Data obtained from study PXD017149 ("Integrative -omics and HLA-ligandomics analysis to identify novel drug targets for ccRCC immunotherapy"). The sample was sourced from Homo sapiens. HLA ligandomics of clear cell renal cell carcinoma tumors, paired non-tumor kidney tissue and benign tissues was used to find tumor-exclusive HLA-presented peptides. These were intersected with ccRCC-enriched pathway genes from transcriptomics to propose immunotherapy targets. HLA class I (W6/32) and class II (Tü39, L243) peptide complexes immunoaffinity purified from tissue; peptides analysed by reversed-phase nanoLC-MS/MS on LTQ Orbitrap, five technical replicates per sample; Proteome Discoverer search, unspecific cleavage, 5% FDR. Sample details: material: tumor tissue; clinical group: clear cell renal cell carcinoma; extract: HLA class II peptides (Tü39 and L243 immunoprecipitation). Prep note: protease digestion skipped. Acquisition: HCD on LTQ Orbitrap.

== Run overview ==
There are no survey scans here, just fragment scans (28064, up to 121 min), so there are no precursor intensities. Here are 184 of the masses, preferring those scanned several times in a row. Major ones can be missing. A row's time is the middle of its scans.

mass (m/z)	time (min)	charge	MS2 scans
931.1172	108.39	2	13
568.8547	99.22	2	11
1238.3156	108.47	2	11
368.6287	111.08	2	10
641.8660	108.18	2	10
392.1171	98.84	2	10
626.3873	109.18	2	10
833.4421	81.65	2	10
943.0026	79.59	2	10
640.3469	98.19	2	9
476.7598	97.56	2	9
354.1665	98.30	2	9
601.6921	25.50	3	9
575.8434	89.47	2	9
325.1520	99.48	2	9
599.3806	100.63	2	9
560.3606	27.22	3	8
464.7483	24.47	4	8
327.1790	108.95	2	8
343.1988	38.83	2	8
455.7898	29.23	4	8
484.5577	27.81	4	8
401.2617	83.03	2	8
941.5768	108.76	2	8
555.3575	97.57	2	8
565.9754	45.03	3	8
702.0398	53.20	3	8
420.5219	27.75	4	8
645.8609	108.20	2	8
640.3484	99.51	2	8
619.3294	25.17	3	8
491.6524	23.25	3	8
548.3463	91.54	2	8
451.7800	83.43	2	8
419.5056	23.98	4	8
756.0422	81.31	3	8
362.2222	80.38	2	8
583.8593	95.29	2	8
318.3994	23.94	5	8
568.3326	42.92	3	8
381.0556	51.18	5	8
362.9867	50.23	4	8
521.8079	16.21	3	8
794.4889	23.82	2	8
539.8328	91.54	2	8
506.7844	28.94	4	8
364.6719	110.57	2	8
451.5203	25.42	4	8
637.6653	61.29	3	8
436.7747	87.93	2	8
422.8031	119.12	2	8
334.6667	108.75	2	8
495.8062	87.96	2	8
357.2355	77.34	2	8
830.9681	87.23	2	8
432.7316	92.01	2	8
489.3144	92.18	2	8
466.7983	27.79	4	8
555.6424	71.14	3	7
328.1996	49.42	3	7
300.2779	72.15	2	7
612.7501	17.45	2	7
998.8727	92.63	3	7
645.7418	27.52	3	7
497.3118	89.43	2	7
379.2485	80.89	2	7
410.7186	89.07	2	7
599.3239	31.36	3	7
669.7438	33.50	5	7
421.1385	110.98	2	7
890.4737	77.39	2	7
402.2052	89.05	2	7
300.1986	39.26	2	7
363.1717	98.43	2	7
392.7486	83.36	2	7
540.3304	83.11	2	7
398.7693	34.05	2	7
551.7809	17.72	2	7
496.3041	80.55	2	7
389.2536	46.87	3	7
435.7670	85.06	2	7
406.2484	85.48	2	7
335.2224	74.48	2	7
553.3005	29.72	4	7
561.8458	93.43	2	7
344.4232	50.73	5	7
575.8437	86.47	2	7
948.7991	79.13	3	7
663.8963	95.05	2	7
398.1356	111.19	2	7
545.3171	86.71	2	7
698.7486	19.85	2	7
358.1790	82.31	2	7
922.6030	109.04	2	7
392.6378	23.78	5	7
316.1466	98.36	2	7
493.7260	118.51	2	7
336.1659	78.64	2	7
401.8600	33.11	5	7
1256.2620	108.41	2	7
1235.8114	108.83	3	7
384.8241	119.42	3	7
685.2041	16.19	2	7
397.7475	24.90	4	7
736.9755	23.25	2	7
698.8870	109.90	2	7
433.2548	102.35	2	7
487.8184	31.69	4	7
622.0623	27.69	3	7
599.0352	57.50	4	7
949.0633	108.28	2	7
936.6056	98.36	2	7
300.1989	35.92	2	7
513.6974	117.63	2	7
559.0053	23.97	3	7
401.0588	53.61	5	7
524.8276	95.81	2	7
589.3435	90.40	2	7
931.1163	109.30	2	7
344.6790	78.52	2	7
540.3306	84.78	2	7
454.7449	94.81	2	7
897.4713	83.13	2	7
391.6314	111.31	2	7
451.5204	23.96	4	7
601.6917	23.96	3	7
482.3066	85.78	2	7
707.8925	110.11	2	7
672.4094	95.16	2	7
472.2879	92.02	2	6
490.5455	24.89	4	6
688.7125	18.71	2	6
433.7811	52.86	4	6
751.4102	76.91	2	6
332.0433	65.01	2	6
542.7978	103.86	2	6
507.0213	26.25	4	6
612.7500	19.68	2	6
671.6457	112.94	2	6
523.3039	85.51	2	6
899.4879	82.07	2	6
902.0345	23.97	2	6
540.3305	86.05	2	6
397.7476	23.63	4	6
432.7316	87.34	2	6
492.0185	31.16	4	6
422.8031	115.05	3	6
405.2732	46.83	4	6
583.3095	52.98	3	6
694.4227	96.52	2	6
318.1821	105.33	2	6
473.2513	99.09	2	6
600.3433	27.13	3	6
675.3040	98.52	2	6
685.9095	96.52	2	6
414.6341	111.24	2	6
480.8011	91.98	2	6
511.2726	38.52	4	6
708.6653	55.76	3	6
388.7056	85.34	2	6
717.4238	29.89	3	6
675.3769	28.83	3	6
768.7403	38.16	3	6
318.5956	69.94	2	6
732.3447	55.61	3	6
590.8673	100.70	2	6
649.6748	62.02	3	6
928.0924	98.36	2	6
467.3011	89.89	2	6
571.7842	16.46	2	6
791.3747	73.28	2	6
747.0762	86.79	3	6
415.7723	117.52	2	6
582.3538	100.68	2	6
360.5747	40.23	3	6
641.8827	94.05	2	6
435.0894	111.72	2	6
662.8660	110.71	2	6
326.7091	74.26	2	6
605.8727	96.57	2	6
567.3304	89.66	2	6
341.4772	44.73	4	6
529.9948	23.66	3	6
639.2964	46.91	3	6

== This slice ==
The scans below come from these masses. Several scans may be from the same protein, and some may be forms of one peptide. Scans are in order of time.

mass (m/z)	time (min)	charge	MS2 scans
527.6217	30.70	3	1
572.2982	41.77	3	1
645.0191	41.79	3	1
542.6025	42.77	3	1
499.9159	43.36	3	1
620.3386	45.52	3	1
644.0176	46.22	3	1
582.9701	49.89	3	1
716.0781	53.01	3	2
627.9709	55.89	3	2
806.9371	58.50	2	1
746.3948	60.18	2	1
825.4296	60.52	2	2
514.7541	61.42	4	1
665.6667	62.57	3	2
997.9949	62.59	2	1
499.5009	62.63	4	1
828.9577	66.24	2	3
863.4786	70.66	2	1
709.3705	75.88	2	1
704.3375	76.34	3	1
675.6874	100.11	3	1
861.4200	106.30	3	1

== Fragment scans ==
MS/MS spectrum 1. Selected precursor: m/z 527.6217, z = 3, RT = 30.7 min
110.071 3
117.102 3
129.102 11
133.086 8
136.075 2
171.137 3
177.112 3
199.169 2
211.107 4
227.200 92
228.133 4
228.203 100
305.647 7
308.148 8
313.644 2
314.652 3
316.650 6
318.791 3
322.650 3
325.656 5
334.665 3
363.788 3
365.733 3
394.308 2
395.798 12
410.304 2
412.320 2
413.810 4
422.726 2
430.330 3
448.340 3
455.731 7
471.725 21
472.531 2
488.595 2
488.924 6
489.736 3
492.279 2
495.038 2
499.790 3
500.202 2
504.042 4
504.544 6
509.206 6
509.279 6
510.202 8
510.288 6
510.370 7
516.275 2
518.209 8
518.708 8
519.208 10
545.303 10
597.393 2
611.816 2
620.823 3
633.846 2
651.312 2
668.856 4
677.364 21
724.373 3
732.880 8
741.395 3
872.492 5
Putative peptide: VQSGSHLAAREKANL
Match probability: 0.90
Peak annotations: 872.492 (y8); 633.846 (y12 2+); 677.364 (y13 2+); 741.395 (y14 2+); 228.133 (b2); 668.856 (y13-NH3 2+); 732.880 (y14-NH3 2+); 211.107 (b2-NH3); 110.071 (imm H)

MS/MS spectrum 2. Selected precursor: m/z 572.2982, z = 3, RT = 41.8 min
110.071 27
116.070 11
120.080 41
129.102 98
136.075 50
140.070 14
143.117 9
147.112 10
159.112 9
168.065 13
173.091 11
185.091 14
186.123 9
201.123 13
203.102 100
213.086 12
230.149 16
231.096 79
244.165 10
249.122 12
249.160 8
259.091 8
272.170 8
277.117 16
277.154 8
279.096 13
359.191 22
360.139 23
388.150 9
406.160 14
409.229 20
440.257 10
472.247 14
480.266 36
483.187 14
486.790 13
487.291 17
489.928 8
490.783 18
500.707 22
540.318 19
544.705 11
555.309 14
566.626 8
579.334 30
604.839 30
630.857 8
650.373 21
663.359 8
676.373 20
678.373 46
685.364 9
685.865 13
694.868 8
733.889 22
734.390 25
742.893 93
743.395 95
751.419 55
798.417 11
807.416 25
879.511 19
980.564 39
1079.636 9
Putative peptide: TEEFEVTKTAVAHRP
Match probability: 0.99
Peak annotations: 116.070 (y1); 272.170 (y2); 409.229 (y3); 480.266 (y4); 579.334 (y5); 650.373 (y6); 751.419 (y7); 879.511 (y8); 440.257 (y8 2+); 980.564 (y9); 490.783 (y9 2+); 1079.636 (y10); 540.318 (y10 2+); 604.839 (y11 2+); 678.373 (y12 2+); 742.893 (y13 2+); 807.416 (y14 2+); 231.096 (b2); 360.139 (b3); 734.390 (y7-NH3); 733.889 (y13-H2O 2+); 213.086 (b2-H2O); 203.102 (a2); 173.091 (TA internal); 201.123 (VT internal); 230.149 (TK internal); 249.122 (EF-CO internal); 259.091 (EE internal); 277.117 (EF internal); 388.150 (EEF-H2O internal); 406.160 (EEF internal); 110.071 (imm H); 120.080 (imm F); 743.395 (y13 2+ isotope)

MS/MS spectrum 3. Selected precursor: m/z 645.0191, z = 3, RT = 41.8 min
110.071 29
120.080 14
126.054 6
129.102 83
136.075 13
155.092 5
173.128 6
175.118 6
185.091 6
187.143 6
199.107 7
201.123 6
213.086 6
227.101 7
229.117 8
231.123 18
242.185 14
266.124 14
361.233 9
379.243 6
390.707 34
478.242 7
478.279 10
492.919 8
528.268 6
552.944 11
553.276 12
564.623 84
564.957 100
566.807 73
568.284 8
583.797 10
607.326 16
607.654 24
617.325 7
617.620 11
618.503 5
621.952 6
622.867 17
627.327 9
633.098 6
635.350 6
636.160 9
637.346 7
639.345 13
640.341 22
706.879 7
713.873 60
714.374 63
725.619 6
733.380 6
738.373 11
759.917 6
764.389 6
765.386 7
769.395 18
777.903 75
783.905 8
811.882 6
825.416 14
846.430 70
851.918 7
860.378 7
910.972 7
Putative peptide: IKHQFLLTGDTQGRYR
Match probability: 0.90
Peak annotations: 175.118 (y1); 390.707 (y6 2+); 583.797 (y10 2+); 640.341 (y11 2+); 713.873 (y12 2+); 777.903 (y13 2+); 846.430 (y14 2+); 564.623 (y14 3+); 242.185 (b2); 379.243 (b3); 769.395 (y13-NH3 2+); 361.233 (b3-H2O); 637.346 (b5-NH3); 639.345 (p-NH3 3+); 110.071 (imm H); 120.080 (imm F); 136.075 (imm Y); 564.957 (y14 3+ isotope); 714.374 (y12 2+ isotope)

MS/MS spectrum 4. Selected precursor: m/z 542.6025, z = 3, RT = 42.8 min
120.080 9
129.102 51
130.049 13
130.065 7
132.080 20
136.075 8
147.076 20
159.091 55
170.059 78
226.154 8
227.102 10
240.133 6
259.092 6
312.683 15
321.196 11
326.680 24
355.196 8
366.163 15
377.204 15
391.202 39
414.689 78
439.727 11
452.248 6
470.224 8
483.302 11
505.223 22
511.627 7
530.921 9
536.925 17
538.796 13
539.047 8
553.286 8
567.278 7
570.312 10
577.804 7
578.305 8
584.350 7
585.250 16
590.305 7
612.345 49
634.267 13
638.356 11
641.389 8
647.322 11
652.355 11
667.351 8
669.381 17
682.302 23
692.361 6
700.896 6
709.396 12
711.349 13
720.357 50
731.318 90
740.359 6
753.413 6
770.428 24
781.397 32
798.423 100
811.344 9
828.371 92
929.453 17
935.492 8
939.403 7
Putative peptide: WGARVVEPPEKDDQ
Match probability: 0.99
Peak annotations: 147.076 (y1); 505.223 (y4); 634.267 (y5); 731.318 (y6); 366.163 (y6 2+); 828.371 (y7); 414.689 (y7 2+); 720.357 (y13 2+); 570.312 (b5); 669.381 (b6); 798.423 (b7); 740.359 (b13 2+); 130.049 (y1-NH3); 811.344 (y7-NH3); 939.403 (y8-H2O); 647.322 (y11-H2O 2+); 711.349 (y13-H2O 2+); 553.286 (b5-NH3); 652.355 (b6-NH3); 326.680 (b6-NH3 2+); 781.397 (b7-NH3); 391.202 (b7-NH3 2+); 439.727 (b8-NH3 2+); 641.389 (a6); 770.428 (a7); 536.925 (p-NH3 3+); 227.102 (EP internal); 355.196 (PEK internal); 452.248 (PPEK internal); 470.224 (PEKD internal); 567.278 (PPEKD internal); 585.250 (PEKDD internal); 682.302 (PPEKDD internal); 159.091 (imm W)

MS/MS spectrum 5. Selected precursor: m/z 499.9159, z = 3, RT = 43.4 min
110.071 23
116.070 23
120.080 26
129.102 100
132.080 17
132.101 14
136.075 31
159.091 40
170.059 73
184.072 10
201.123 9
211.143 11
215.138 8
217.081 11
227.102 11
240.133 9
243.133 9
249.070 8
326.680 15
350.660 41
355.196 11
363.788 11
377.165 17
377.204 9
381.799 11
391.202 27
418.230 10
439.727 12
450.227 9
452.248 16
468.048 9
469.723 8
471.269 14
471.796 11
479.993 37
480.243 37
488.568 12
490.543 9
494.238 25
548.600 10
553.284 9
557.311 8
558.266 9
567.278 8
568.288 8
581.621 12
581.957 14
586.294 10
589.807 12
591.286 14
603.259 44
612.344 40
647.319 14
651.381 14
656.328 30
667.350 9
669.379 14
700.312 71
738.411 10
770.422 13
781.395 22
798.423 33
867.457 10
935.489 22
Relative to scan 4, this peptide measures about 128.06 Da lighter. Recurring here: scan 4's b6 and b7. Shifted by that mass, divided by the ion's charge: that scan's y4 to 377.165 (y3 here), y6 to 603.259 (y5 here), y7 to 700.312 (y6 here), y7 2+ to 350.660 (y6 2+ here), y13 2+ to 656.328 (y12 2+ here).
Putative peptide: WGARVVEPPEKDD
Match probability: 0.99
Peak annotations: 249.070 (y2); 377.165 (y3); 603.259 (y5); 700.312 (y6); 350.660 (y6 2+); 656.328 (y12 2+); 669.379 (b6); 798.423 (b7); 647.319 (y12-H2O 2+); 553.284 (b5-NH3); 326.680 (b6-NH3 2+); 781.395 (b7-NH3); 391.202 (b7-NH3 2+); 439.727 (b8-NH3 2+); 494.238 (p-NH3 3+); 355.196 (PEK internal); 452.248 (PPEK internal); 567.278 (PPEKD internal); 159.091 (imm W)

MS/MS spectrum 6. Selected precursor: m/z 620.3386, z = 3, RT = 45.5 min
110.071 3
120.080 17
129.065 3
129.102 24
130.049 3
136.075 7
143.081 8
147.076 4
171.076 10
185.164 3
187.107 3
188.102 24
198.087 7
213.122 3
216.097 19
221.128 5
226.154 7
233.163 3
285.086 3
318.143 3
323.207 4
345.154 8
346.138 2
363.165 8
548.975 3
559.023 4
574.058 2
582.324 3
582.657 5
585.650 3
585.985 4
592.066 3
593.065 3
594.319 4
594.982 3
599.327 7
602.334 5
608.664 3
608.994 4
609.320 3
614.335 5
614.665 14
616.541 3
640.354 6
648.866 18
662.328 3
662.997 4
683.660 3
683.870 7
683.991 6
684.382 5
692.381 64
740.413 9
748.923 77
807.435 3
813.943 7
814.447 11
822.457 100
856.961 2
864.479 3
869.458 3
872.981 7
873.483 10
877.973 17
Putative peptide: NTFISPQQRWRAKVQ
Match probability: 0.99
Peak annotations: 147.076 (y1); 648.866 (y10 2+); 692.381 (y11 2+); 748.923 (y12 2+); 822.457 (y13 2+); 872.981 (y14 2+); 582.324 (y14 3+); 216.097 (b2); 363.165 (b3); 807.435 (b13 2+); 856.961 (b14 2+); 129.065 (y1-H2O); 130.049 (y1-NH3); 640.354 (y10-NH3 2+); 683.870 (y11-NH3 2+); 740.413 (y12-NH3 2+); 813.943 (y13-NH3 2+); 198.087 (b2-H2O); 345.154 (b3-H2O); 346.138 (b3-NH3); 188.102 (a2); 614.335 (p-H2O 3+); 614.665 (p-NH3 3+); 120.080 (imm F); 582.657 (y14 3+ isotope); 814.447 (y13-NH3 2+ isotope); 873.483 (y14 2+ isotope)

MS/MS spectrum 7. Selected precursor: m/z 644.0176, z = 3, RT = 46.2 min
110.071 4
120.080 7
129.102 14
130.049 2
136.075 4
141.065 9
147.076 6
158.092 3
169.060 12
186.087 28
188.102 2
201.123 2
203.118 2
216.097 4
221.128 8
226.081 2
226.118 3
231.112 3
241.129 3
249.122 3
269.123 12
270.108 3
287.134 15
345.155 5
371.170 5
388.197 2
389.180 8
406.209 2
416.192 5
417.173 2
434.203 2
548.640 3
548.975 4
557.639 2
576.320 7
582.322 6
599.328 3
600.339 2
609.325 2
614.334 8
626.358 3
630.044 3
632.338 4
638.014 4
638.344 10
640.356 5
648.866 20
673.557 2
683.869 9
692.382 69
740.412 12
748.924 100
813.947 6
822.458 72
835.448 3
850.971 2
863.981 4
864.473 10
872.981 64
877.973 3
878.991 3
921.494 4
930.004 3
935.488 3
Against scan 6, the neutral mass is about 71.04 Da heavier. The peaks in common include scan 6's y1, y10 2+, y11 2+, y12 2+, y13 2+, y14 2+ and y14 3+. Shifted by that mass: that scan's b2 to 287.134 (b3 here), b3 to 434.203 (b4 here).
Putative peptide: ANTFISPQQRWRAKVQ
Match probability: 0.99
Peak annotations: 147.076 (y1); 600.339 (y9 2+); 648.866 (y10 2+); 692.382 (y11 2+); 748.924 (y12 2+); 822.458 (y13 2+); 548.640 (y13 3+); 872.981 (y14 2+); 582.322 (y14 3+); 930.004 (y15 2+); 186.087 (b2); 287.134 (b3); 434.203 (b4); 130.049 (y1-NH3); 640.356 (y10-NH3 2+); 683.869 (y11-NH3 2+); 740.412 (y12-NH3 2+); 813.947 (y13-NH3 2+); 863.981 (y14-H2O 2+); 864.473 (y14-NH3 2+); 921.494 (y15-NH3 2+); 169.060 (b2-NH3); 269.123 (b3-H2O); 270.108 (b3-NH3); 416.192 (b4-H2O); 417.173 (b4-NH3); 158.092 (a2); 406.209 (a4); 638.014 (p-H2O 3+); 638.344 (p-NH3 3+); 188.102 (NT-CO internal); 201.123 (IS internal); 216.097 (NT internal); 221.128 (TF-CO internal); 226.118 (PQ internal); 231.112 (TF-H2O internal); 249.122 (TF internal); 120.080 (imm F); 548.975 (y13 3+ isotope)

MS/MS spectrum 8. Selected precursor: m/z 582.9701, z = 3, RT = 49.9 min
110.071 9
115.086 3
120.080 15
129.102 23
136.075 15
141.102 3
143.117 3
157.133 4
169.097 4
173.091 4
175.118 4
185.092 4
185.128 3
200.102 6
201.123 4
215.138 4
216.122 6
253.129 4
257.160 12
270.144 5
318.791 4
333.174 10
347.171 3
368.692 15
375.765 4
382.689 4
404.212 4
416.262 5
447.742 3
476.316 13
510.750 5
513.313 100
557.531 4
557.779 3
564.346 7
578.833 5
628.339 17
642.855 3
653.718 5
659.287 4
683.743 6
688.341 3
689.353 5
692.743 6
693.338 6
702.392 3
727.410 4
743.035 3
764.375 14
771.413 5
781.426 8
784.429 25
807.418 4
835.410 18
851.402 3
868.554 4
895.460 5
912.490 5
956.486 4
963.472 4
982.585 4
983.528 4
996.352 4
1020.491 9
Putative peptide: FERM[+15.9949]LAAQGVDPGLAR
Match probability: 0.99
Peak annotations: 175.118 (y1); 416.262 (y4); 513.313 (y5); 257.160 (y5 2+); 628.339 (y6); 727.410 (y7); 784.429 (y8); 912.490 (y9); 983.528 (y10); 693.338 (b5); 347.171 (b5 2+); 764.375 (b6); 382.689 (b6 2+); 835.410 (b7); 963.472 (b8); 1020.491 (b9); 510.750 (b9 2+); 895.460 (y9-NH3); 447.742 (y9-H2O 2+); 771.413 (b7-CH4SO); 956.486 (b9-CH4SO); 807.418 (a7); 157.133 (LA-CO internal); 185.128 (LA internal); 200.102 (AQ internal); 120.080 (imm F)

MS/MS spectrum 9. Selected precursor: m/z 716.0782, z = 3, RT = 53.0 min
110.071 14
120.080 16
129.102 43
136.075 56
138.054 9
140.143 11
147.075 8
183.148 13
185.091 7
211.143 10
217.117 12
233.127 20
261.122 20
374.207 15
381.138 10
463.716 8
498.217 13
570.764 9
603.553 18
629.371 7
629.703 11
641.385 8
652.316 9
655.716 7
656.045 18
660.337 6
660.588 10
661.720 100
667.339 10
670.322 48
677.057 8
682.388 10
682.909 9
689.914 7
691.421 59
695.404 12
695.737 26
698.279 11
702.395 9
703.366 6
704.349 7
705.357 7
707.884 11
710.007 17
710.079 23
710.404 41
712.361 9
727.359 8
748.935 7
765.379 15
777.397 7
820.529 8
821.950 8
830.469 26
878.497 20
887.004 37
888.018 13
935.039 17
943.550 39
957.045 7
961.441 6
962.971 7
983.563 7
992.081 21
Putative peptide: YPIIYDIRARPRKISSPT
Match probability: 0.90
Peak annotations: 217.117 (y2); 691.421 (y12 2+); 748.935 (y13 2+); 830.469 (y14 2+); 887.004 (y15 2+); 943.550 (y16 2+); 629.371 (y16 3+); 992.081 (y17 2+); 661.720 (y17 3+); 261.122 (b2); 374.207 (b3); 765.379 (b6); 682.909 (y12-NH3 2+); 821.950 (y14-NH3 2+); 878.497 (y15-NH3 2+); 935.039 (y16-NH3 2+); 983.563 (y17-NH3 2+); 957.045 (b16-NH3 2+); 233.127 (a2); 710.079 (p-H2O 3+); 710.404 (p-NH3 3+); 183.148 (PI-CO internal); 185.091 (SP internal); 211.143 (PI internal); 136.075 (imm Y); 629.703 (y16 3+ isotope)

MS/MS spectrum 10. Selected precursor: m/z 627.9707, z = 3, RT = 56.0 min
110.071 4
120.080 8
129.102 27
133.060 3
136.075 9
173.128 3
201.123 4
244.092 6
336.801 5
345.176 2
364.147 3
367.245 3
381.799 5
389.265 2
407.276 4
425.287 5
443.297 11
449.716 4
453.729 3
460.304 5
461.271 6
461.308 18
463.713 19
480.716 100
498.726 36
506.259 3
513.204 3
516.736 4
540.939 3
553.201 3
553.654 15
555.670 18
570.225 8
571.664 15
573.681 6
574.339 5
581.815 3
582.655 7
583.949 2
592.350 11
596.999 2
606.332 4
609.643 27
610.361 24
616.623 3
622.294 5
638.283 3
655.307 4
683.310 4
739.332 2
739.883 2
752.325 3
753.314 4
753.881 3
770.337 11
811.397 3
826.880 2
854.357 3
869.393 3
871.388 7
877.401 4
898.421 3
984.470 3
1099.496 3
Putative peptide: KTDFYKDLTSLGHNEN
Match probability: 0.99
Peak annotations: 133.060 (y1); 513.204 (y4); 570.225 (y5); 683.310 (y6); 770.337 (y7); 871.388 (y8); 984.470 (y9); 1099.496 (y10); 826.880 (y14 2+); 877.401 (y15 2+); 345.176 (b3); 655.307 (b5); 898.421 (b7); 449.716 (b7 2+); 506.259 (b8 2+); 753.881 (b13 2+); 244.092 (y2-H2O); 553.201 (y5-NH3); 752.325 (y7-H2O); 753.314 (y7-NH3); 854.357 (y8-NH3); 638.283 (b5-NH3); 622.294 (p-NH3 3+); 364.147 (TDF internal); 110.071 (imm H); 120.080 (imm F); 136.075 (imm Y)

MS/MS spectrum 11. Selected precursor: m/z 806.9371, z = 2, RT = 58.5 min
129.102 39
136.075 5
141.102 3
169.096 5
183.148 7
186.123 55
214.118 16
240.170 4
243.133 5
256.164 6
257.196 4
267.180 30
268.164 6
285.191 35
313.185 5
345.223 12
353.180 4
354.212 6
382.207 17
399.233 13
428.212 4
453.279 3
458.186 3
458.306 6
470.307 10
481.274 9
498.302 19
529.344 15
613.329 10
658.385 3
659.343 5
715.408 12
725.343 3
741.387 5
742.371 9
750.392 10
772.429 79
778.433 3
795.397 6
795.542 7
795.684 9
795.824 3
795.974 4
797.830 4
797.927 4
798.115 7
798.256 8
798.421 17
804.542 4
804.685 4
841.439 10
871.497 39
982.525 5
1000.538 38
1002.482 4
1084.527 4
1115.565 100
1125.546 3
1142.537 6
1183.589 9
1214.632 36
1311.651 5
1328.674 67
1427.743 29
Putative peptide: GKVNVDEVGGEALGRL
Match probability: 0.99
Peak annotations: 345.223 (y3); 458.306 (y4); 529.344 (y5); 658.385 (y6); 715.408 (y7); 772.429 (y8); 871.497 (y9); 1000.538 (y10); 1115.565 (y11); 1214.632 (y12); 1328.674 (y13); 1427.743 (y14); 186.123 (b2); 285.191 (b3); 399.233 (b4); 498.302 (b5); 613.329 (b6); 742.371 (b7); 841.439 (b8); 1084.527 (b11); 741.387 (b15 2+); 982.525 (y10-H2O); 1311.651 (y13-NH3); 169.096 (b2-NH3); 267.180 (b3-H2O); 268.164 (b3-NH3); 382.207 (b4-NH3); 481.274 (b5-NH3); 725.343 (b7-NH3); 257.196 (a3); 470.307 (a5); 797.927 (p-H2O 2+); 798.421 (p-NH3 2+); 214.118 (VN internal); 313.185 (VNV internal); 428.212 (VNVD internal); 458.186 (NVDE internal)

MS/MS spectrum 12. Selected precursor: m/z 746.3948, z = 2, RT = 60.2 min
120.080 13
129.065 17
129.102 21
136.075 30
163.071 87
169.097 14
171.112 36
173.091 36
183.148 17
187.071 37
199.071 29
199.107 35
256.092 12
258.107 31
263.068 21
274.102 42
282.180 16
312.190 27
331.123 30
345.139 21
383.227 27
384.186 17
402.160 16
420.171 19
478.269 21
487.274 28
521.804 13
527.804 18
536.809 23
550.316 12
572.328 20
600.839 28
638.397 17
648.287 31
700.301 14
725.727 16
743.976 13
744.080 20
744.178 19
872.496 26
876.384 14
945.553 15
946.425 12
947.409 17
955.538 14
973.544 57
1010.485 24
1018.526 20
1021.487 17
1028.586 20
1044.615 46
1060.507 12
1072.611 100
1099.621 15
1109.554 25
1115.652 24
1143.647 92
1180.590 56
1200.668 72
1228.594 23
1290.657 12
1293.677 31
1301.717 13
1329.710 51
Putative peptide: TPIAVRFSTVAGESG
Match probability: 0.99
Peak annotations: 163.071 (y2); 420.171 (y5); 1010.485 (y10); 1109.554 (y11); 1180.590 (y12); 1293.677 (y13); 199.107 (b2); 312.190 (b3); 383.227 (b4); 638.397 (b6); 872.496 (b8); 973.544 (b9); 487.274 (b9 2+); 1072.611 (b10); 536.809 (b10 2+); 1143.647 (b11); 572.328 (b11 2+); 1200.668 (b12); 600.839 (b12 2+); 1329.710 (b13); 274.102 (y3-H2O); 331.123 (y4-H2O); 402.160 (y5-H2O); 955.538 (b9-H2O); 478.269 (b9-H2O 2+); 527.804 (b10-H2O 2+); 171.112 (a2); 945.553 (a9); 1044.615 (a10); 1115.652 (a11); 1301.717 (a13); 129.065 (AG internal); 187.071 (GE internal); 258.107 (AGE internal); 282.180 (PIA internal); 345.139 (AGES internal); 120.080 (imm F)

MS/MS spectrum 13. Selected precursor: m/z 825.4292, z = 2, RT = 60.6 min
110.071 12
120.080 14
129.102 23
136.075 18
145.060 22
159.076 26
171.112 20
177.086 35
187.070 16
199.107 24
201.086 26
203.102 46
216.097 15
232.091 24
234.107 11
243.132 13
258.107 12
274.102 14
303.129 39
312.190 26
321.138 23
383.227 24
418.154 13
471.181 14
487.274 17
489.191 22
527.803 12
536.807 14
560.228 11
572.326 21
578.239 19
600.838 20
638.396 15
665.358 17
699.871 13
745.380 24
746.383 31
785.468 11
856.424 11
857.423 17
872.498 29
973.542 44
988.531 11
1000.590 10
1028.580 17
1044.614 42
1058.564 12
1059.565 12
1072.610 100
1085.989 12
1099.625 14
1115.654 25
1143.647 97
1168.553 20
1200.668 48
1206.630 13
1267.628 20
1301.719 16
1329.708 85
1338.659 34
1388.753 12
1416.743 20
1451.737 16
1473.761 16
Against scan 12, the neutral mass is about 158.07 Da heavier. The peaks in common include scan 12's b9 2+, b10, b10 2+, b11, b11 2+, b12, b12 2+ and b13. Shifted by that mass: scan 12's y2 to 321.138 (y4 here), y5 to 578.239 (y7 here), y10 to 1168.553 (y12 here), y11 to 1267.628 (y13 here), y12 to 1338.659 (y14 here).
Putative peptide: TPIAVRFSTVAGESGSA
Match probability: 0.99
Peak annotations: 177.086 (y2); 234.107 (y3); 321.138 (y4); 578.239 (y7); 1168.553 (y12); 1267.628 (y13); 1338.659 (y14); 1451.737 (y15); 199.107 (b2); 312.190 (b3); 383.227 (b4); 638.396 (b6); 785.468 (b7); 872.498 (b8); 973.542 (b9); 487.274 (b9 2+); 1072.610 (b10); 536.807 (b10 2+); 1143.647 (b11); 572.326 (b11 2+); 1200.668 (b12); 600.838 (b12 2+); 1329.708 (b13); 665.358 (b13 2+); 1416.743 (b14); 1473.761 (b15); 159.076 (y2-H2O); 216.097 (y3-H2O); 303.129 (y4-H2O); 489.191 (y6-H2O); 560.228 (y7-H2O); 527.803 (b10-H2O 2+); 699.871 (b14-H2O 2+); 171.112 (a2); 1044.614 (a10); 1115.654 (a11); 1301.719 (a13); 1388.753 (a14); 145.060 (SG internal); 187.070 (GE internal); 232.091 (SGS internal); 258.107 (AGE internal); 274.102 (GES internal); 120.080 (imm F)

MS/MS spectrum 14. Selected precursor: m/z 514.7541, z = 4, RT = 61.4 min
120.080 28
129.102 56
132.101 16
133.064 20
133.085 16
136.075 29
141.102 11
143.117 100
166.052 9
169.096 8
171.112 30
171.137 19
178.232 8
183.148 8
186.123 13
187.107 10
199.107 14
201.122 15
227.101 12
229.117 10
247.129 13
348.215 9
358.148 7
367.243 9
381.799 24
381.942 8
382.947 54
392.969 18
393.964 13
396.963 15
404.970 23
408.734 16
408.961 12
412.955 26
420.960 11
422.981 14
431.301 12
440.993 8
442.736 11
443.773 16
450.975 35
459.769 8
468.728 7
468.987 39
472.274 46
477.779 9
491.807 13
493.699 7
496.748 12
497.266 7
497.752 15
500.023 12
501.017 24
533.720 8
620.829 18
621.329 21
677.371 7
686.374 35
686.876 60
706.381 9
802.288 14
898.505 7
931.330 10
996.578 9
Putative peptide: no reliable match

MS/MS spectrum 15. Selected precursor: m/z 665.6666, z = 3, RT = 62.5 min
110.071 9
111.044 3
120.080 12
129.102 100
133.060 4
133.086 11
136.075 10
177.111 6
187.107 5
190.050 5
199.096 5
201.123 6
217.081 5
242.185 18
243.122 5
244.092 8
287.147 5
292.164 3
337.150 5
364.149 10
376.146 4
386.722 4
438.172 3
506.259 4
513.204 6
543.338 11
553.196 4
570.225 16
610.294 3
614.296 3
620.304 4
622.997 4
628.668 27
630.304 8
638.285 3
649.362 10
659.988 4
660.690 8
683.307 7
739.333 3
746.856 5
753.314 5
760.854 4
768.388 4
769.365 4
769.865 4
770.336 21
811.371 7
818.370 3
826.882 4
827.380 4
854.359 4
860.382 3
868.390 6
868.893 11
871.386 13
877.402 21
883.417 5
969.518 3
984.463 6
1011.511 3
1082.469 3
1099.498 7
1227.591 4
Against scan 10, this peptide measures about 113.09 Da heavier. Shared peaks include that scan's y5, y6, y7, y8, y9, y10, y14 2+ and y15 2+. Moved by the same mass, divided by the ion's charge: scan 10's b5 to 768.388 (b6 here), b7 to 1011.511 (b8 here), b7 2+ to 506.259 (b8 2+ here).
Putative peptide: LKTDFYKDLTSLGHNEN
Match probability: 0.99
Peak annotations: 133.060 (y1); 376.146 (y3); 513.204 (y4); 570.225 (y5); 683.307 (y6); 770.336 (y7); 871.386 (y8); 984.463 (y9); 1099.498 (y10); 1227.591 (y11); 614.296 (y11 2+); 769.365 (y13 2+); 826.882 (y14 2+); 877.402 (y15 2+); 242.185 (b2); 768.388 (b6); 1011.511 (b8); 506.259 (b8 2+); 244.092 (y2-H2O); 553.196 (y5-NH3); 753.314 (y7-NH3); 854.359 (y8-NH3); 1082.469 (y10-NH3); 760.854 (y13-NH3 2+); 818.370 (y14-NH3 2+); 868.390 (y15-H2O 2+); 868.893 (y15-NH3 2+); 659.988 (p-NH3 3+); 201.123 (SL internal); 217.081 (TD internal); 292.164 (YK internal); 364.149 (TDF internal); 438.172 (GHNE internal); 110.071 (imm H); 120.080 (imm F); 136.075 (imm Y); 769.865 (y13 2+ isotope); 827.380 (y14 2+ isotope)

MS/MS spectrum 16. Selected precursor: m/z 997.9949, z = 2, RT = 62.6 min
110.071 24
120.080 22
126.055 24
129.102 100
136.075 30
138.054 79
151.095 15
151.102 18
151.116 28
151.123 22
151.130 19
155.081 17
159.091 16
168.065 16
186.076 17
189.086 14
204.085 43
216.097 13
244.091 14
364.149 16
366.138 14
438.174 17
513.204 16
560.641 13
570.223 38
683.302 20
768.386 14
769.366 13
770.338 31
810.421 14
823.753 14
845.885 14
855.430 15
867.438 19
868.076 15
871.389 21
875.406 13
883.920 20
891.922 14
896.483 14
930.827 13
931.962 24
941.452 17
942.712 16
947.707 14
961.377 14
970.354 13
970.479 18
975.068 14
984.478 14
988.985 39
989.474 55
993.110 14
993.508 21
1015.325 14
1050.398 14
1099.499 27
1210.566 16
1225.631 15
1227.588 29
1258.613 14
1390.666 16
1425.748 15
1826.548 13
The same neutral mass as scan 15, at another charge and at about the same time. The peaks in common include scan 15's y5, y6, y7, y8, y9, y10, y11 and y13 2+.
Putative peptide: LKTDFYKDLTSLGHNEN
Match probability: 0.99
Peak annotations: 513.204 (y4); 570.223 (y5); 683.302 (y6); 770.338 (y7); 871.389 (y8); 984.478 (y9); 1099.499 (y10); 1227.588 (y11); 1390.666 (y12); 769.366 (y13 2+); 941.452 (y16 2+); 768.386 (b6); 896.483 (b7); 1225.631 (b10); 1425.748 (b12); 810.421 (b14 2+); 867.438 (b15 2+); 931.962 (b16 2+); 244.091 (y2-H2O); 1210.566 (y11-NH3); 993.508 (b8-H2O); 988.985 (p-H2O 2+); 989.474 (p-NH3 2+); 189.086 (TS internal); 364.149 (TDF internal); 438.174 (GHNE internal); 110.071 (imm H); 120.080 (imm F); 136.075 (imm Y)

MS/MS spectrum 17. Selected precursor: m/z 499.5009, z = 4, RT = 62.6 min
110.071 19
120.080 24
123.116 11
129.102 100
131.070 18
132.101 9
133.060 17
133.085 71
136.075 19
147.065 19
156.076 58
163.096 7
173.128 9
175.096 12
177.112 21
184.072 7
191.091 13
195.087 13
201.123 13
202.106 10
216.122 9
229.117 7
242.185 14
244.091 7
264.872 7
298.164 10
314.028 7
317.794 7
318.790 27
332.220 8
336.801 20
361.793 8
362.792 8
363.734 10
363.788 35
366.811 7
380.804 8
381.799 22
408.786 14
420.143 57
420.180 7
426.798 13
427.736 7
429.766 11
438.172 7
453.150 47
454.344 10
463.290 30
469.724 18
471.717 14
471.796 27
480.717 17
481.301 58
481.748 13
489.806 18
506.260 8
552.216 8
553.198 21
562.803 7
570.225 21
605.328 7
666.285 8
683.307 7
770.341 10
Same neutral mass as scan 16, in a different charge state and at about the same time. Shared peaks include scan 16's y5, y6 and y7.
Putative peptide: LKTDFYKDLTSLGHNEN
Match probability: 0.99
Peak annotations: 133.060 (y1); 570.225 (y5); 683.307 (y6); 770.341 (y7); 242.185 (b2); 605.328 (b5); 506.260 (b8 2+); 562.803 (b9 2+); 244.091 (y2-H2O); 552.216 (y5-H2O); 553.198 (y5-NH3); 666.285 (y6-NH3); 110.071 (imm H); 120.080 (imm F); 136.075 (imm Y)

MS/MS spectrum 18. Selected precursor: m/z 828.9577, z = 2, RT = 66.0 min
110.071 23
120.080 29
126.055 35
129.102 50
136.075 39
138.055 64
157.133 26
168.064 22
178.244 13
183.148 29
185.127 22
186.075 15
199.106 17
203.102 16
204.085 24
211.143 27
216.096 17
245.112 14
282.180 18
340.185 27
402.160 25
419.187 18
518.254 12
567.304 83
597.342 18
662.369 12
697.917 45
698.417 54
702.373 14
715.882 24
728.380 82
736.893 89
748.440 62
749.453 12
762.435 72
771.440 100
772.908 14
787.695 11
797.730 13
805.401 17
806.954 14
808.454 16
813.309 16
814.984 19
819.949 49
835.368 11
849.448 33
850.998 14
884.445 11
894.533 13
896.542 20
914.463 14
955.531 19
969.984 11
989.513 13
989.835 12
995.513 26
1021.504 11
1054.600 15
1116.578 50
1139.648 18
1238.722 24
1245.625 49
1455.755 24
Putative peptide: LAPLEGARFALVRED
Match probability: 0.99
Peak annotations: 419.187 (y3); 518.254 (y4); 702.373 (y6); 849.448 (y7); 567.304 (y10 2+); 736.893 (y13 2+); 185.127 (b2); 282.180 (b3); 955.531 (b9); 1139.648 (b11); 1238.722 (b12); 697.917 (b13 2+); 762.435 (b14 2+); 402.160 (y3-NH3); 1116.578 (y10-NH3); 1245.625 (y11-NH3); 1455.755 (y13-NH3); 728.380 (y13-NH3 2+); 157.133 (a2); 819.949 (p-H2O 2+); 183.148 (PL-CO internal); 211.143 (PL internal); 340.185 (PLE internal); 120.080 (imm F); 698.417 (b13 2+ isotope)

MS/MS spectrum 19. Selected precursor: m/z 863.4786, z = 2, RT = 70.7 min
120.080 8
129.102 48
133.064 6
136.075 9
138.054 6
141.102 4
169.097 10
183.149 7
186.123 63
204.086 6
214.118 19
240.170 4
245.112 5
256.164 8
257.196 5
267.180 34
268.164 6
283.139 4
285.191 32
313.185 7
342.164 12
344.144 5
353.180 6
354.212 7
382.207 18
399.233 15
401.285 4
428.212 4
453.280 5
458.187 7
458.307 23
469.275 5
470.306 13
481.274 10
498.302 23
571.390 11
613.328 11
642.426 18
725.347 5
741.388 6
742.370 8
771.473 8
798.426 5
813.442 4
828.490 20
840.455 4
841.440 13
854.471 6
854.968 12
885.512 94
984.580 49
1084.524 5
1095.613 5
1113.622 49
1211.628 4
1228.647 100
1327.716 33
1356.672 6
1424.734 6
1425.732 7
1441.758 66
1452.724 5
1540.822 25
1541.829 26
Against scan 11, the neutral mass is about 113.08 Da heavier. Recurring here: scan 11's b3, b4, b5, b6, b7, b8, b11 and b15 2+. Shifted by that mass: scan 11's y3 to 458.307 (y4 here), y4 to 571.390 (y5 here), y5 to 642.426 (y6 here), y6 to 771.473 (y7 here), y7 to 828.490 (y8 here).
Putative peptide: GKVNVDEVGGEALGRLL
Match probability: 0.99
Peak annotations: 401.285 (y3); 458.307 (y4); 571.390 (y5); 642.426 (y6); 771.473 (y7); 828.490 (y8); 885.512 (y9); 984.580 (y10); 1113.622 (y11); 1228.647 (y12); 1327.716 (y13); 1441.758 (y14); 1540.822 (y15); 186.123 (b2); 285.191 (b3); 399.233 (b4); 498.302 (b5); 613.328 (b6); 742.370 (b7); 841.440 (b8); 1084.524 (b11); 741.388 (b15 2+); 1095.613 (y11-H2O); 1211.628 (y12-NH3); 1424.734 (y14-NH3); 169.097 (b2-NH3); 267.180 (b3-H2O); 268.164 (b3-NH3); 382.207 (b4-NH3); 481.274 (b5-NH3); 725.347 (b7-NH3); 257.196 (a3); 470.306 (a5); 813.442 (a8); 854.471 (p-H2O 2+); 854.968 (p-NH3 2+); 214.118 (VN internal); 313.185 (VNV internal); 344.144 (VDE internal); 428.212 (VNVD internal); 458.187 (NVDE internal); 1425.732 (y14-NH3 isotope); 1541.829 (y15 isotope)

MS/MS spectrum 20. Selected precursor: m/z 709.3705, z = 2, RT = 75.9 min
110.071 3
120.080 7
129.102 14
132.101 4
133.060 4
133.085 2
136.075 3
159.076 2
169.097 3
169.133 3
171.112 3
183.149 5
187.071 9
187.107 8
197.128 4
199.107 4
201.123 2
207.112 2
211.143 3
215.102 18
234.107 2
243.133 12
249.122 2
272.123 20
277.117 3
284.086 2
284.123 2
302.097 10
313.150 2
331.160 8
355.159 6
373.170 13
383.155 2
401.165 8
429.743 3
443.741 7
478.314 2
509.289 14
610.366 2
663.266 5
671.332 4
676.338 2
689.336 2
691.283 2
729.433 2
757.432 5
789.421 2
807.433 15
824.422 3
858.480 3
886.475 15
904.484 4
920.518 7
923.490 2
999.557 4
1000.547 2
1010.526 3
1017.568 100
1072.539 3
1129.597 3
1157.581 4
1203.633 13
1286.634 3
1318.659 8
Putative peptide: VDGEPLGRVSFEL
Match probability: 0.99
Peak annotations: 132.101 (y1); 807.433 (y7); 920.518 (y8); 1017.568 (y9); 509.289 (y9 2+); 1203.633 (y11); 1318.659 (y12); 215.102 (b2); 272.123 (b3); 401.165 (b4); 824.422 (b8); 923.490 (b9); 1010.526 (b10); 1157.581 (b11); 1286.634 (b12); 243.133 (y2-H2O); 789.421 (y7-H2O); 999.557 (y9-H2O); 1000.547 (y9-NH3); 383.155 (b4-H2O); 187.107 (a2); 373.170 (a4); 1129.597 (a11); 159.076 (GE-CO internal); 171.112 (LG internal); 183.149 (PL-CO internal); 187.071 (GE internal); 211.143 (PL internal); 249.122 (FE-CO internal); 277.117 (FE internal); 284.086 (DGE-H2O internal); 284.123 (GEP internal); 302.097 (DGE internal); 610.366 (PLGRVS internal); 120.080 (imm F)

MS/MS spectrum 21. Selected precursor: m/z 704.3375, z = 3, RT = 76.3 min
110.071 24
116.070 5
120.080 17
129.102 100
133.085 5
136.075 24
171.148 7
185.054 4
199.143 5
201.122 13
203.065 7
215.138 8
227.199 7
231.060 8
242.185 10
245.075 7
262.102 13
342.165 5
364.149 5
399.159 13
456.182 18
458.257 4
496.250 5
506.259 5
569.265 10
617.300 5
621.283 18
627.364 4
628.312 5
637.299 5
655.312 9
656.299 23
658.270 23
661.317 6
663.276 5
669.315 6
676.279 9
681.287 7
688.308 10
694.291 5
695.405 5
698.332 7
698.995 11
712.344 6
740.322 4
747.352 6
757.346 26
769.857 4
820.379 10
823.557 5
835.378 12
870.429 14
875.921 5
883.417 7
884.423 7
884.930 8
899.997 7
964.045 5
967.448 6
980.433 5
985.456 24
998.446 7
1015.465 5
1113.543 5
Putative peptide: DDLKTDFYKDLTSLGHNE
Match probability: 0.99
Peak annotations: 262.102 (y2); 399.159 (y3); 456.182 (y4); 569.265 (y5); 656.299 (y6); 757.346 (y7); 870.429 (y8); 985.456 (y9); 1113.543 (y10); 712.344 (y12 2+); 769.857 (y13 2+); 820.379 (y14 2+); 884.423 (y15 2+); 231.060 (b2); 688.308 (b6); 835.378 (b7); 998.446 (b8); 621.283 (b10 2+); 245.075 (y2-NH3); 740.322 (y7-NH3); 967.448 (y9-H2O); 875.921 (y15-NH3 2+); 980.433 (b8-H2O); 669.315 (b11-NH3 2+); 203.065 (a2); 698.332 (p-H2O 3+); 201.122 (SL internal); 215.138 (LT internal); 242.185 (LK internal); 364.149 (TDF internal); 458.257 (DLKT internal); 110.071 (imm H); 120.080 (imm F); 136.075 (imm Y); 884.930 (y15 2+ isotope)

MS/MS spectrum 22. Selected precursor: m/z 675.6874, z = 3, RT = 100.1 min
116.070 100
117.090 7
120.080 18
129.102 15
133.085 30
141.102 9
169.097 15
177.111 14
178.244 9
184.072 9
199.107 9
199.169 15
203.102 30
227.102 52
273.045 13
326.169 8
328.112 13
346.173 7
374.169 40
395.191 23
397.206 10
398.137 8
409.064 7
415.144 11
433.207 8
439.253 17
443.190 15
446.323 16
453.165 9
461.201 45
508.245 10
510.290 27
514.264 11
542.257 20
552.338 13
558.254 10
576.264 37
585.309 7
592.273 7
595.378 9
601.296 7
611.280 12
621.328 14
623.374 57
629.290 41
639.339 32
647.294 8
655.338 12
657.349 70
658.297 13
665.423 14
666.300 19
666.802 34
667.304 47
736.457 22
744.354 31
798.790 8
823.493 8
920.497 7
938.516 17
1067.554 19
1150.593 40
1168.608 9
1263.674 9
Putative peptide: APVELILSDETLPAPEFSP
Match probability: 0.99
Peak annotations: 116.070 (y1); 203.102 (y2); 576.264 (y5); 647.294 (y6); 744.354 (y7); 169.097 (b2); 397.206 (b4); 510.290 (b5); 623.374 (b6); 736.457 (b7); 823.493 (b8); 938.516 (b9); 1067.554 (b10); 1168.608 (b11); 461.201 (y4-H2O); 558.254 (y5-H2O); 629.290 (y6-H2O); 920.497 (b9-H2O); 1150.593 (b11-H2O); 1263.674 (b12-H2O); 141.102 (a2); 595.378 (a6); 199.107 (PE-CO internal); 227.102 (PE internal); 326.169 (PVE internal); 374.169 (PEF internal); 395.191 (PAPE internal); 439.253 (PVEL internal); 542.257 (PAPEF internal); 552.338 (PVELI internal); 665.423 (PVELIL internal); 120.080 (imm F)

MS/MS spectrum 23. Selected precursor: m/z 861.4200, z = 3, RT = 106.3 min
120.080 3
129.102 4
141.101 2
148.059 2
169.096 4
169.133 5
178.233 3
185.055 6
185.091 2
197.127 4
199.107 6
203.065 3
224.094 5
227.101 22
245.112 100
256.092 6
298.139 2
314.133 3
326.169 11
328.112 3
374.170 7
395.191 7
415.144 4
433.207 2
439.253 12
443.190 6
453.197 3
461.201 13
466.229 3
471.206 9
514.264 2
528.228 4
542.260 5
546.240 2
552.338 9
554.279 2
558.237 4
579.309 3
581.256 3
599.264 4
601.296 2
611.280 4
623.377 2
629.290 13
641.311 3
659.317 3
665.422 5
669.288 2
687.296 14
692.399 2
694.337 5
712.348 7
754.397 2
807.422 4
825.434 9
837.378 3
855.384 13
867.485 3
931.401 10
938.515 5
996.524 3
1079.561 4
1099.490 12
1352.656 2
Putative peptide: DSAPVELILSDETLPAPEFSPEPE
Match probability: 0.90
Peak annotations: 148.059 (y1); 245.112 (y2); 471.206 (y4); 558.237 (y5); 931.401 (y8); 1099.490 (y10); 203.065 (b2); 599.264 (b6); 712.348 (b7); 825.434 (b8); 938.515 (b9); 227.101 (y2-H2O); 453.197 (y4-H2O); 687.296 (y6-H2O); 185.055 (b2-H2O); 256.092 (b3-H2O); 581.256 (b6-H2O); 694.337 (b7-H2O); 807.422 (b8-H2O); 1352.656 (b13-H2O); 141.101 (AP-CO internal); 169.096 (AP internal); 169.133 (PV-CO internal); 185.091 (SP internal); 197.127 (PV internal); 298.139 (APE internal); 314.133 (SPE internal); 326.169 (PVE internal); 374.170 (PEF internal); 395.191 (PAPE internal); 439.253 (PVEL internal); 461.201 (PEFS internal); 542.260 (PAPEF internal); 552.338 (PVELI internal); 629.290 (PAPEFS internal); 665.422 (PVELIL internal); 120.080 (imm F)

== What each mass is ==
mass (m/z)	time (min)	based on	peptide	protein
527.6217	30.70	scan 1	VQSGSHLAAREKANL	CAT
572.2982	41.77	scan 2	TEEFEVTKTAVAHRP	MYDGF
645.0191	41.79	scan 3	IKHQFLLTGDTQGRYR	A1BG
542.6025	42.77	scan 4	WGARVVEPPEKDDQ	PRAP1
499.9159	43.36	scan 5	WGARVVEPPEKDD	PRAP1
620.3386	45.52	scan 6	NTFISPQQRWRAKVQ	MGP
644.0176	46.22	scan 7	ANTFISPQQRWRAKVQ	MGP
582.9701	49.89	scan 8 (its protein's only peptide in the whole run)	FERM[+15.9949]LAAQGVDPGLAR	TYMP (rests on one peptide)
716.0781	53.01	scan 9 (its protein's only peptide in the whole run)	YPIIYDIRARPRKISSPT	PHB2 (rests on one peptide)
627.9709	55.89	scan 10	KTDFYKDLTSLGHNEN	C6
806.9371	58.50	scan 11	GKVNVDEVGGEALGRL	HBB (or a close relative)
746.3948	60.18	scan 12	TPIAVRFSTVAGESG	CAT
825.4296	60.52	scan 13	TPIAVRFSTVAGESGSA	CAT
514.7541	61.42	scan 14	unassigned	-
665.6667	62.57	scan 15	LKTDFYKDLTSLGHNEN	C6
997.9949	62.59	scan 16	LKTDFYKDLTSLGHNEN	C6
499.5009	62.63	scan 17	LKTDFYKDLTSLGHNEN	C6
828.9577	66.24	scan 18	LAPLEGARFALVRED	A1BG
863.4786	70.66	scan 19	GKVNVDEVGGEALGRLL	HBB (or a close relative)
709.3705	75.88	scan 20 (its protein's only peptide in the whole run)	VDGEPLGRVSFEL	PPIA (rests on one peptide)
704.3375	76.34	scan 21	DDLKTDFYKDLTSLGHNE	C6
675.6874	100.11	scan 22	APVELILSDETLPAPEFSP	A1BG
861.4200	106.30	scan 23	DSAPVELILSDETLPAPEFSPEPE	A1BG

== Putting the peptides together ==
- Scans 1, 12 and 13: 3 peptides of Catalase (CAT, P04040). These scans cover residues 107-123 and 513-527 of its 527 residues.
- Scans 3, 18, 22 and 23: 4 peptides of Alpha-1B-glycoprotein (A1BG, P04217). These scans cover residues 77-92, 293-316 and 326-340 of its 495 residues.
- Scans 4 and 5: 2 peptides of Proline-rich acidic protein 1 (PRAP1, Q96NZ9). These scans cover residues 45-58 of its 151 residues.
- Scans 6 and 7: 2 peptides of Matrix Gla protein (MGP, P08493). These scans cover residues 40-55 of its 103 residues.
- Scans 10, 15, 16, 17 and 21: 3 peptides of Complement component C6 (C6, P13671). These scans cover residues 248-266 of its 934 residues.
- Scans 11 and 19: 2 peptides of Hemoglobin subunit beta (HBB, P68871). These scans cover residues 17-33 of its 147 residues.